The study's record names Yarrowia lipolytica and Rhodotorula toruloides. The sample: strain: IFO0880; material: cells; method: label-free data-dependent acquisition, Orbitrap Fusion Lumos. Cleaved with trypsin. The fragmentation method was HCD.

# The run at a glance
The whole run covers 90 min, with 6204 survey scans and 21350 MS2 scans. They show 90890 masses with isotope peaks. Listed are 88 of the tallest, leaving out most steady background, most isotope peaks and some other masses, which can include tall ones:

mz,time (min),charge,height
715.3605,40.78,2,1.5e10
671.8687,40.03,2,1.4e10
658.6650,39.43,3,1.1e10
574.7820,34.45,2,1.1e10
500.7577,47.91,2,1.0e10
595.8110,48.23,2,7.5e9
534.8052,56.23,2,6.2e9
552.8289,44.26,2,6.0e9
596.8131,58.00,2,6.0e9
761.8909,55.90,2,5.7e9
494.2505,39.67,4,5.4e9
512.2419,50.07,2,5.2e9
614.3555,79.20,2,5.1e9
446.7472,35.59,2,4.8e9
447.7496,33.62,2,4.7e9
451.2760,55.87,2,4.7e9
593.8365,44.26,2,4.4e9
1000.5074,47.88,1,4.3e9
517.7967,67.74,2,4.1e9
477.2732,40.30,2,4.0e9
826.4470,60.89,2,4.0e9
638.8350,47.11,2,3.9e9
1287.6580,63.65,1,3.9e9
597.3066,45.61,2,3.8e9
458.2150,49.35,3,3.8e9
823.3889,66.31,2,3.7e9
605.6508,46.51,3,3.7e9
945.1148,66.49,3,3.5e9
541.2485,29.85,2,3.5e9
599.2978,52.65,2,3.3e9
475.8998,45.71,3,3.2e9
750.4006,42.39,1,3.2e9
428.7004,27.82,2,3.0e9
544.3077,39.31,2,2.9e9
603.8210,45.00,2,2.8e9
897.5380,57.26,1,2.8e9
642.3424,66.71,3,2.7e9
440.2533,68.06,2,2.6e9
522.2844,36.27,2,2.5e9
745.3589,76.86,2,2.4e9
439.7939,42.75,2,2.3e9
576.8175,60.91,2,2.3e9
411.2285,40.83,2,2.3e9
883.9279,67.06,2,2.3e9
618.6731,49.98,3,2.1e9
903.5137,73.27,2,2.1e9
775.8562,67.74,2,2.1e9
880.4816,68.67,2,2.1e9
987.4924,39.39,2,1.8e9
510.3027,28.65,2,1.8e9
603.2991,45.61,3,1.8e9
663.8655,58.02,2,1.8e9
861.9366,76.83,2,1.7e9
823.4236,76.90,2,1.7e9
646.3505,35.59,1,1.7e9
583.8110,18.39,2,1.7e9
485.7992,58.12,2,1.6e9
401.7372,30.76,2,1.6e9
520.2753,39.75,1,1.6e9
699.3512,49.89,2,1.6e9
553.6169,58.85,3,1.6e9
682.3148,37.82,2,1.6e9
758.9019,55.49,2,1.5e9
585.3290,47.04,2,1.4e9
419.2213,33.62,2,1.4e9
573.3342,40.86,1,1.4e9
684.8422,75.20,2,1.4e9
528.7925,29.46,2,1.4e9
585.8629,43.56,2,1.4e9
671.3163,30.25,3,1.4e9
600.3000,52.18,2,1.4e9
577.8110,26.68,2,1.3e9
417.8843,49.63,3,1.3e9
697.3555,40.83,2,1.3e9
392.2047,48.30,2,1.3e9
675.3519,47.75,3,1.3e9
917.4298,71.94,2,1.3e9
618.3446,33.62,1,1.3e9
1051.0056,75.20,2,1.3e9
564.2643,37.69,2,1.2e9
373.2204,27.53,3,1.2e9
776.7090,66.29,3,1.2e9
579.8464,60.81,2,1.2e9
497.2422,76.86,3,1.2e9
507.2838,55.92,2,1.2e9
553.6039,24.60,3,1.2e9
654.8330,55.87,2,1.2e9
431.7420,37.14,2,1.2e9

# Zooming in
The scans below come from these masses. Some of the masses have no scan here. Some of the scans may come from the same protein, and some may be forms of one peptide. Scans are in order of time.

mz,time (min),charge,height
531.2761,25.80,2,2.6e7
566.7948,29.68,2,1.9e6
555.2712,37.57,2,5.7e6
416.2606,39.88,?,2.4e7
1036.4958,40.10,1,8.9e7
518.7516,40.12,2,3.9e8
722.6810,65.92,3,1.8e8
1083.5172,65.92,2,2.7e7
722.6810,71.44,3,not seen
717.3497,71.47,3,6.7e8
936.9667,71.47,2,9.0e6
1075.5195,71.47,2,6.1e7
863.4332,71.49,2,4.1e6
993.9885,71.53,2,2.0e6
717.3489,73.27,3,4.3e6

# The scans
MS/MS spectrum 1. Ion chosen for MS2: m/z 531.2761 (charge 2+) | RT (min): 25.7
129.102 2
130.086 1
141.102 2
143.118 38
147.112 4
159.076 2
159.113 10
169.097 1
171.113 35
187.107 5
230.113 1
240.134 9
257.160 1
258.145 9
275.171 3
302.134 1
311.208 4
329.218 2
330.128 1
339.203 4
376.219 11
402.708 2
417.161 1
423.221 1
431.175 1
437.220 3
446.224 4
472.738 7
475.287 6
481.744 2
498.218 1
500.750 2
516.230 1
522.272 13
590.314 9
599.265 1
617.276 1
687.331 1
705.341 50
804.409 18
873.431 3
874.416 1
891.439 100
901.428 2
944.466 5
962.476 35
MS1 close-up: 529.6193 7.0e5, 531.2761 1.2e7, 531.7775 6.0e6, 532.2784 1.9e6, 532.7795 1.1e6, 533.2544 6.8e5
Explained peaks:
  147.112 y1
  275.171 y2
  376.219 y3
  475.287 y4
  590.314 y5
  705.341 y6
  804.409 y7
  402.708 y7²⁺
  891.439 y8
  446.224 y8²⁺
  962.476 y9
  481.744 y9²⁺
  171.113 b2
  258.145 b3
  129.102 y1-H2O
  130.086 y1-NH3
  257.160 y2-H2O
  687.331 y6-H2O
  873.431 y8-H2O
  874.416 y8-NH3
  437.220 y8-H2O²⁺
  944.466 y9-H2O
  472.738 y9-H2O²⁺
  240.134 b3-H2O
  339.203 b4-H2O
  143.118 a2
  522.272 precursor-H2O²⁺
  159.076 AS internal
  159.113 SV-CO internal
  169.097 SV-H2O internal
  187.107 SV internal
  230.113 TQ internal
  302.134 SVD internal
  330.128 VDD internal
  417.161 SVDD internal
  431.175 DDVT internal
Proposed sequence: VASVDDVTQK (very strong)

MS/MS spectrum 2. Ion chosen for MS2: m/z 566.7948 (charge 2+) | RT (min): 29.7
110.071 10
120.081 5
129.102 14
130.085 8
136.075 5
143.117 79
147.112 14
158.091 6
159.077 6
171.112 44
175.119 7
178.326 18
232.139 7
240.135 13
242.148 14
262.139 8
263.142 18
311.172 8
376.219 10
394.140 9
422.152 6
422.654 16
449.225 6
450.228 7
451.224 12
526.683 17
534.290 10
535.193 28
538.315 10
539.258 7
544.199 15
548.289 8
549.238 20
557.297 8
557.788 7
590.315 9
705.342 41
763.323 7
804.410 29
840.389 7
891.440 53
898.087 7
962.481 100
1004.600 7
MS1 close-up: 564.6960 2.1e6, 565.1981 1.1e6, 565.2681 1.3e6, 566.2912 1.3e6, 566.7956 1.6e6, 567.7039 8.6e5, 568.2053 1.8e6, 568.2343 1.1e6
Relative to scan 1, the neutral mass is about 71.04 Da heavier. Shared peaks include scan 1's y1, y3, y5, y6, y7, y8 and y9. Shifted by that mass: scan 1's b2 to 242.148 (b3 here).
Explained peaks:
  147.112 y1
  376.219 y3
  590.315 y5
  705.342 y6
  804.410 y7
  891.440 y8
  962.481 y9
  171.112 b2
  242.148 b3
  129.102 y1-H2O
  130.085 y1-NH3
  311.172 b4-H2O
  143.117 a2
  557.788 precursor-H2O²⁺
  159.077 AS internal
Proposed sequence: AVASVDDVTQK (very strong)

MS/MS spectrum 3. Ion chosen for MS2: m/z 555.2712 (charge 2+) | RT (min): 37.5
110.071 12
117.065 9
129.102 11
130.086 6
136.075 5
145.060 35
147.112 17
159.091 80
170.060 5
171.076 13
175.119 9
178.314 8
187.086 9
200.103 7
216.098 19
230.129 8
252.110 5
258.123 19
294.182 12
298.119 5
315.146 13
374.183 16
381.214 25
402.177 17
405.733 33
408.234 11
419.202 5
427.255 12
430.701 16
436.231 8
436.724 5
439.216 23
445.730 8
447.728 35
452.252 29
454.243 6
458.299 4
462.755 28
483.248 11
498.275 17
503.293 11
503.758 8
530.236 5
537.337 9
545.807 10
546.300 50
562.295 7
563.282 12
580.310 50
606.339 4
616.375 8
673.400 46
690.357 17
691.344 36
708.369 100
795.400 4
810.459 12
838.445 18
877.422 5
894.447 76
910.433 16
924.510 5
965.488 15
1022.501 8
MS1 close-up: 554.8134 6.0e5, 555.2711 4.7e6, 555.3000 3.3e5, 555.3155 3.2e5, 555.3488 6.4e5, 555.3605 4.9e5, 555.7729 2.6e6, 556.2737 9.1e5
Explained peaks:
  147.112 y1
  294.182 y2
  381.214 y3
  452.252 y4
  580.310 y5
  708.369 y6
  894.447 y7
  447.728 y7²⁺
  965.488 y8
  483.248 y8²⁺
  1022.501 y9
  145.060 b2
  216.098 b3
  402.177 b4
  530.236 b5
  129.102 y1-H2O
  130.086 y1-NH3
  562.295 y5-H2O
  563.282 y5-NH3
  690.357 y6-H2O
  691.344 y6-NH3
  877.422 y7-NH3
  439.216 y7-NH3²⁺
  117.065 a2
  374.183 a4
  200.103 QA internal
  230.129 AW-CO internal
  258.123 AW internal
  315.146 WQ internal
  159.091 imm(W)
Proposed sequence: SGAWQQASFK (very strong)

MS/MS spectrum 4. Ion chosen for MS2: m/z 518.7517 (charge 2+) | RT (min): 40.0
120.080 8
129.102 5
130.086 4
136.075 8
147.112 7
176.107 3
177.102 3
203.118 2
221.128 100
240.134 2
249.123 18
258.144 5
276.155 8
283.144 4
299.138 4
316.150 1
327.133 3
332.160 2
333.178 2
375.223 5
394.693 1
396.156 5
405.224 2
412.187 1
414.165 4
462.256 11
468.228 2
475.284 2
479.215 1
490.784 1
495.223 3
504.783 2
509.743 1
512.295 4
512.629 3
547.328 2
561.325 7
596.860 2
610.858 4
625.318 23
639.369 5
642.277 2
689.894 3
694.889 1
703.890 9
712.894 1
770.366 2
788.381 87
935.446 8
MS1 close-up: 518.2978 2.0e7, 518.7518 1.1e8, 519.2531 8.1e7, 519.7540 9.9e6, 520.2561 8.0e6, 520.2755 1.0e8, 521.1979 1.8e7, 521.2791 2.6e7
Explained peaks:
  147.112 y1
  276.155 y2
  375.223 y3
  462.256 y4
  625.318 y5
  788.381 y6
  394.693 y6²⁺
  935.446 y7
  468.228 y7²⁺
  249.123 b2
  412.187 b3
  129.102 y1-H2O
  130.086 y1-NH3
  258.144 y2-H2O
  770.366 y6-H2O
  221.128 a2
  509.743 precursor-H2O²⁺
  299.138 YY-CO internal
  316.150 SVE internal
  327.133 YY internal
  396.156 YYS-H2O internal
  414.165 YYS internal
  479.215 YSVE internal
  120.080 imm(F)
  136.075 imm(Y)
Proposed sequence: TFYYSVEK (very strong)

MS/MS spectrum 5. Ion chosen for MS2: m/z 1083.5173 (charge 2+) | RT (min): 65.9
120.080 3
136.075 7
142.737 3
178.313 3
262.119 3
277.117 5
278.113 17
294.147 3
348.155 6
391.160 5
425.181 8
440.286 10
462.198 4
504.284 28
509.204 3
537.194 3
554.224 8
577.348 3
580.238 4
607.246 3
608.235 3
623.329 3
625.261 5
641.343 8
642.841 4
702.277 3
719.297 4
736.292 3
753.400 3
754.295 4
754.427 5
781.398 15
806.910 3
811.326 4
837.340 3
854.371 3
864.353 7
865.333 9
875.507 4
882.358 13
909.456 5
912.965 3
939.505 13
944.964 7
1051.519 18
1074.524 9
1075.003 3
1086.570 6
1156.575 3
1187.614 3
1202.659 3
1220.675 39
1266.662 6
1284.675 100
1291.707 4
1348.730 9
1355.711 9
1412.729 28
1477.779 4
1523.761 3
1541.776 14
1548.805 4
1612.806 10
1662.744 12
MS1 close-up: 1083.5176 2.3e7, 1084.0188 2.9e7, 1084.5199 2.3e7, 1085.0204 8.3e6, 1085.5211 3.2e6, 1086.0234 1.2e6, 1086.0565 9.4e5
Explained peaks:
  294.147 y2
  504.284 y4
  641.343 y5
  754.427 y6
  939.505 y9
  1086.570 y10
  1187.614 y11
  1284.675 y12
  642.841 y12²⁺
  1355.711 y13
  1412.729 y14
  1541.776 y15
  1612.806 y16
  806.910 y16²⁺
  944.964 y18²⁺
  278.113 b2
  425.181 b3
  554.224 b4
  625.261 b5
  754.295 b6
  811.326 b7
  882.358 b8
  1662.744 b16
  277.117 y2-NH3
  440.286 y4-CH4SO
  577.348 y5-CH4SO
  875.507 y9-CH4SO
  1220.675 y12-CH4SO
  1266.662 y12-H2O
  1291.707 y13-CH4SO
  1348.730 y14-CH4SO
  1477.779 y15-CH4SO
  1523.761 y15-H2O
  1548.805 y16-CH4SO
  912.965 y18-CH4SO²⁺
  537.194 b4-NH3
  607.246 b5-H2O
  608.235 b5-NH3
  736.292 b6-H2O
  864.353 b8-H2O
  865.333 b8-NH3
  854.371 a8
  1051.519 precursor-CH4SO²⁺
  1075.003 precursor-NH3²⁺
  262.119 NF internal
  348.155 FEA internal
  391.160 NFE internal
  462.198 NFEA internal
  120.080 imm(F)
  136.075 imm(Y)
Proposed sequence: YNFEAEGAPTFGGALHPLM[+15.9949]K (very strong)

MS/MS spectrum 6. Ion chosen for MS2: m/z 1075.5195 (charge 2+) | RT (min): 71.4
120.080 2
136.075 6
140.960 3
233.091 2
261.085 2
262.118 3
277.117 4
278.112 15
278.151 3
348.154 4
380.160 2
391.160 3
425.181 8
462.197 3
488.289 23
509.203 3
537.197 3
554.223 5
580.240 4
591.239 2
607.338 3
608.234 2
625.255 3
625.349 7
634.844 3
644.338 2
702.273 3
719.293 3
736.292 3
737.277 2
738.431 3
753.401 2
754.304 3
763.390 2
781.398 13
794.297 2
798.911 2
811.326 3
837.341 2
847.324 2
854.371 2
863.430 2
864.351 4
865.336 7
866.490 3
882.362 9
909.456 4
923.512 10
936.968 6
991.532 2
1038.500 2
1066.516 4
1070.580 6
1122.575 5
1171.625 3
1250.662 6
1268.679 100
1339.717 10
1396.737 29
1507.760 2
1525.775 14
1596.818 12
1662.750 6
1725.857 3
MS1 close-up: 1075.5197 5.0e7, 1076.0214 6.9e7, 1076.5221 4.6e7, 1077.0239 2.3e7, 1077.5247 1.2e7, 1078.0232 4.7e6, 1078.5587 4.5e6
Compared with scan 5, this peptide measures about 16.00 Da lighter. Shared peaks include that scan's b2, b3, b4, b5, b6, b7, b8 and b16. Moved by the same mass: scan 5's y2 to 278.151, y4 to 488.289, y5 to 625.349, y6 to 738.431, y9 to 923.512.
Explained peaks:
  278.151 y2
  488.289 y4
  625.349 y5
  738.431 y6
  866.490 y8
  923.512 y9
  1070.580 y10
  1171.625 y11
  1268.679 y12
  634.844 y12²⁺
  1339.717 y13
  1396.737 y14
  1525.775 y15
  763.390 y15²⁺
  1596.818 y16
  798.911 y16²⁺
  1725.857 y17
  863.430 y17²⁺
  278.112 b2
  425.181 b3
  554.223 b4
  625.255 b5
  754.304 b6
  811.326 b7
  882.362 b8
  1662.750 b16
  1250.662 y12-H2O
  1507.760 y15-H2O
  261.085 b2-NH3
  537.197 b4-NH3
  608.234 b5-NH3
  736.292 b6-H2O
  737.277 b6-NH3
  794.297 b7-NH3
  864.351 b8-H2O
  865.336 b8-NH3
  854.371 a8
  1066.516 precursor-H2O²⁺
  262.118 NF internal
  277.117 FE internal
  348.154 FEA internal
  391.160 NFE internal
  462.197 NFEA internal
  120.080 imm(F)
  136.075 imm(Y)
Proposed sequence: YNFEAEGAPTFGGALHPLMK (very strong)

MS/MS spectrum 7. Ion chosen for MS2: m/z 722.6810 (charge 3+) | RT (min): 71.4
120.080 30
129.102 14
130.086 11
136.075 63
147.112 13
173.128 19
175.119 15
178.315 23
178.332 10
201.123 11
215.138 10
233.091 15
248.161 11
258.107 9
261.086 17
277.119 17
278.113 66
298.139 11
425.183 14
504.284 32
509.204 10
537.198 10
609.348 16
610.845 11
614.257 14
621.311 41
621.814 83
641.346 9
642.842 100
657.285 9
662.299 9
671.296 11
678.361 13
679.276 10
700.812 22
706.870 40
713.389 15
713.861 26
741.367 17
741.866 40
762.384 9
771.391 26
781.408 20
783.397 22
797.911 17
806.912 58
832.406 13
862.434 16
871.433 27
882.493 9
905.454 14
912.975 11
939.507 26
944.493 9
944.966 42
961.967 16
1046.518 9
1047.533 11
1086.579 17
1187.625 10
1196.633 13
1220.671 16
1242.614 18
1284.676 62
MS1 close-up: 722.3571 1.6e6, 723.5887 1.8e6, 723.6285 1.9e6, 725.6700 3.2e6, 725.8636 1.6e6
The same neutral mass as scan 5, in a different charge state, but 6 min later. Shared peaks include scan 5's y5, y9, y10, y11, y12, y12²⁺, y16²⁺ and y18²⁺.
Explained peaks:
  147.112 y1
  504.284 y4
  641.346 y5
  882.493 y8
  939.507 y9
  1086.579 y10
  1187.625 y11
  1284.676 y12
  642.842 y12²⁺
  678.361 y13²⁺
  706.870 y14²⁺
  771.391 y15²⁺
  806.912 y16²⁺
  871.433 y17²⁺
  944.966 y18²⁺
  278.113 b2
  425.183 b3
  129.102 y1-H2O
  130.086 y1-NH3
  277.119 y2-NH3
  1220.671 y12-CH4SO
  610.845 y12-CH4SO²⁺
  762.384 y15-H2O²⁺
  797.911 y16-H2O²⁺
  862.434 y17-H2O²⁺
  261.086 b2-NH3
  537.198 b4-NH3
  258.107 AEG internal
  120.080 imm(F)
  136.075 imm(Y)
Proposed sequence: YNFEAEGAPTFGGALHPLM[+15.9949]K (very strong)

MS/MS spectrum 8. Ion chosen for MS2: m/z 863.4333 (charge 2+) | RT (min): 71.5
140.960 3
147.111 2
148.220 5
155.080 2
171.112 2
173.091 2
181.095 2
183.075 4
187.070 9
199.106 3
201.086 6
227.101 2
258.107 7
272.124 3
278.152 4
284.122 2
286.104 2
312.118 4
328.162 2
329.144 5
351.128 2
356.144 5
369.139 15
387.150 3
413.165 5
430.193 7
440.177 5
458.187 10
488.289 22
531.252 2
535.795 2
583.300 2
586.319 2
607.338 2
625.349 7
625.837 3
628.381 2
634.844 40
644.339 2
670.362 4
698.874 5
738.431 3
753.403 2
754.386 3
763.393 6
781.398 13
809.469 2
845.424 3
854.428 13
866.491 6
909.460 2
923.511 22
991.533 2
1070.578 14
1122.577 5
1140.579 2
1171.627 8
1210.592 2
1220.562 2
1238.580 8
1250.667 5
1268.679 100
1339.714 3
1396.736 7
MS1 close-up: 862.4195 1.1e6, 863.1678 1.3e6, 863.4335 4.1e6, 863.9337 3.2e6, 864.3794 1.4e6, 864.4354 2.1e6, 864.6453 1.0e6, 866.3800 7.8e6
Relative to scan 6, this peptide measures about 424.17 Da lighter. The two peak together, so the shorter may have broken off the longer in the ion source. The peaks in common include that scan's y9, y10, y11, y12, y12²⁺, y13, y14 and y15²⁺. Shifted by that mass: scan 6's b5 to 201.086 (b2 here), b7 to 387.150 (b4 here), b8 to 458.187 (b5 here), b16 to 1238.580 (b13 here).
Explained peaks:
  147.111 y1
  278.152 y2
  488.289 y4
  625.349 y5
  738.431 y6
  809.469 y7
  866.491 y8
  923.511 y9
  1070.578 y10
  535.795 y10²⁺
  1171.627 y11
  586.319 y11²⁺
  1268.679 y12
  634.844 y12²⁺
  1339.714 y13
  670.362 y13²⁺
  1396.736 y14
  698.874 y14²⁺
  763.393 y15²⁺
  201.086 b2
  387.150 b4
  458.187 b5
  1238.580 b13
  1250.667 y12-H2O
  625.837 y12-H2O²⁺
  754.386 y15-H2O²⁺
  183.075 b2-H2O
  312.118 b3-H2O
  369.139 b4-H2O
  440.177 b5-H2O
  1220.562 b13-H2O
  173.091 a2
  430.193 a5
  854.428 precursor-H2O²⁺
  171.112 PT-CO internal
  181.095 PT-H2O internal
  187.070 EG internal
  199.106 PT internal
  258.107 AEG internal
  329.144 AEGA internal
  531.252 PTFGGA internal
Proposed sequence: EAEGAPTFGGALHPLMK (very strong)

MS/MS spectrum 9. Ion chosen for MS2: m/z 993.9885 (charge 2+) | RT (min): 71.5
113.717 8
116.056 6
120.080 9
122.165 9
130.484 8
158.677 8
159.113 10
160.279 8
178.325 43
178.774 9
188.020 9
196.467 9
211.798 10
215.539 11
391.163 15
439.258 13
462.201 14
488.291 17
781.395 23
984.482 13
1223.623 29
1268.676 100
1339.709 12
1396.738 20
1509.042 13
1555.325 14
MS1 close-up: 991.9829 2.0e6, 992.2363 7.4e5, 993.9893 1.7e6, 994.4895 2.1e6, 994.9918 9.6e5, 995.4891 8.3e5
Against scan 6, the neutral mass is about 163.06 Da lighter. Shared peaks include that scan's y4, y12, y13 and y14. Shifted by that mass: that scan's b4 to 391.163 (b3 here), b5 to 462.201 (b4 here).
Explained peaks:
  488.291 y4
  1268.676 y12
  1339.709 y13
  1396.738 y14
  391.163 b3
  462.201 b4
  120.080 imm(F)
Proposed sequence: NFEAEGAPTFGGALHPLMK (strong)

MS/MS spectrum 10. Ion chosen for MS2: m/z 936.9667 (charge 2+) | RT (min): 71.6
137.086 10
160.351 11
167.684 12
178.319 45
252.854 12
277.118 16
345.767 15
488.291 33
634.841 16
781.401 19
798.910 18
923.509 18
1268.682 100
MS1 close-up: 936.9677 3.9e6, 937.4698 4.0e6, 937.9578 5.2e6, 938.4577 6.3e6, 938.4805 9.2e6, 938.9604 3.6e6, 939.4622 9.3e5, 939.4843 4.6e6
Compared with scan 9, the neutral mass is about 114.04 Da lighter. Recurring here: that scan's y4 and y12. Shifted by that mass: scan 9's b3 to 277.118 (b2 here).
Explained peaks:
  488.291 y4
  923.509 y9
  1268.682 y12
  634.841 y12²⁺
  798.910 y16²⁺
  277.118 b2
Proposed sequence: FEAEGAPTFGGALHPLMK (weak)

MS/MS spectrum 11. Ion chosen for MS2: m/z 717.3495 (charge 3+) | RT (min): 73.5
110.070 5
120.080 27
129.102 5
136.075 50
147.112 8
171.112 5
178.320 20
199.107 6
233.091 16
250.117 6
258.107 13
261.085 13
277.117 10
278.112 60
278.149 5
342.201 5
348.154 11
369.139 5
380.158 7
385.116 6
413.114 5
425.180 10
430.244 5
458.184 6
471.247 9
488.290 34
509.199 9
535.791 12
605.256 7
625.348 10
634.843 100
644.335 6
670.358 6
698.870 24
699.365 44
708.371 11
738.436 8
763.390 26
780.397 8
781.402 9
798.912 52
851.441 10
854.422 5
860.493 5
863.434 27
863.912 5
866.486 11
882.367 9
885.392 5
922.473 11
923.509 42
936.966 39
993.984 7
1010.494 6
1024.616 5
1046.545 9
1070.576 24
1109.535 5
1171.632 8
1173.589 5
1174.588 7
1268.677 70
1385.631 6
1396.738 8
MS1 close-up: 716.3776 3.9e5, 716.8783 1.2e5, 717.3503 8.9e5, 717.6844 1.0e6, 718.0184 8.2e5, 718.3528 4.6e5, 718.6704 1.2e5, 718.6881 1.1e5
The same neutral mass as scan 6, in a different charge state, but 2 min later. The peaks in common include that scan's y10, y11, y12, y12²⁺, y14, y15²⁺, y16²⁺ and y17²⁺.
Explained peaks:
  147.112 y1
  278.149 y2
  488.290 y4
  625.348 y5
  738.436 y6
  866.486 y8
  923.509 y9
  1070.576 y10
  535.791 y10²⁺
  1171.632 y11
  1268.677 y12
  634.843 y12²⁺
  670.358 y13²⁺
  1396.738 y14
  698.870 y14²⁺
  763.390 y15²⁺
  798.912 y16²⁺
  863.434 y17²⁺
  993.984 y19²⁺
  278.112 b2
  425.180 b3
  882.367 b8
  129.102 y1-H2O
  854.422 y17-H2O²⁺
  261.085 b2-NH3
  250.117 a2
  171.112 PT-CO internal
  199.107 PT internal
  258.107 AEG internal
  277.117 FE internal
  348.154 FEA internal
  110.070 imm(H)
  120.080 imm(F)
  136.075 imm(Y)
Proposed sequence: YNFEAEGAPTFGGALHPLMK (very strong)

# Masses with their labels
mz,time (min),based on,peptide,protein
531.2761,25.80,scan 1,VASVDDVTQK,phenylalanine--tRNA ligase (A0A0K3CE56)
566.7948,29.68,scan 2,AVASVDDVTQK,phenylalanine--tRNA ligase (A0A0K3CE56)
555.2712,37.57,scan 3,SGAWQQASFK,phenylalanine--tRNA ligase (A0A0K3CE56)
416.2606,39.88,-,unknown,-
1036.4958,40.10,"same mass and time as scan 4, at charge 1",TFYYSVEK,phenylalanine--tRNA ligase (A0A0K3CE56)
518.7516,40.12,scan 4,TFYYSVEK,phenylalanine--tRNA ligase (A0A0K3CE56)
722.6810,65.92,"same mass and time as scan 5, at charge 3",YNFEAEGAPTFGGALHPLM[+15.9949]K,phenylalanine--tRNA ligase (A0A0K3CE56)
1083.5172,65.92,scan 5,YNFEAEGAPTFGGALHPLM[+15.9949]K,phenylalanine--tRNA ligase (A0A0K3CE56)
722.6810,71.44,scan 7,YNFEAEGAPTFGGALHPLM[+15.9949]K,phenylalanine--tRNA ligase (A0A0K3CE56)
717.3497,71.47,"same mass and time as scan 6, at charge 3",YNFEAEGAPTFGGALHPLMK,phenylalanine--tRNA ligase (A0A0K3CE56)
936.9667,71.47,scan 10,FEAEGAPTFGGALHPLMK (uncertain),"phenylalanine--tRNA ligase (A0A0K3CE56), if the peptide is right"
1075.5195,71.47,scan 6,YNFEAEGAPTFGGALHPLMK,phenylalanine--tRNA ligase (A0A0K3CE56)
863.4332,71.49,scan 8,EAEGAPTFGGALHPLMK,phenylalanine--tRNA ligase (A0A0K3CE56)
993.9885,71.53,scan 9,NFEAEGAPTFGGALHPLMK,phenylalanine--tRNA ligase (A0A0K3CE56)
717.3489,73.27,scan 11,YNFEAEGAPTFGGALHPLMK,phenylalanine--tRNA ligase (A0A0K3CE56)

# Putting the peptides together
- Scans 1, 2, 3, 4, 5, 6, 7, 8, 9 and 11: 7 peptides of phenylalanine--tRNA ligase (FGENESH: predicted gene_2.491, A0A0K3CE56). These scans cover residues 157-167, 198-205, 227-236 and 238-257 of its 524 residues. Scan 10 may belong here too.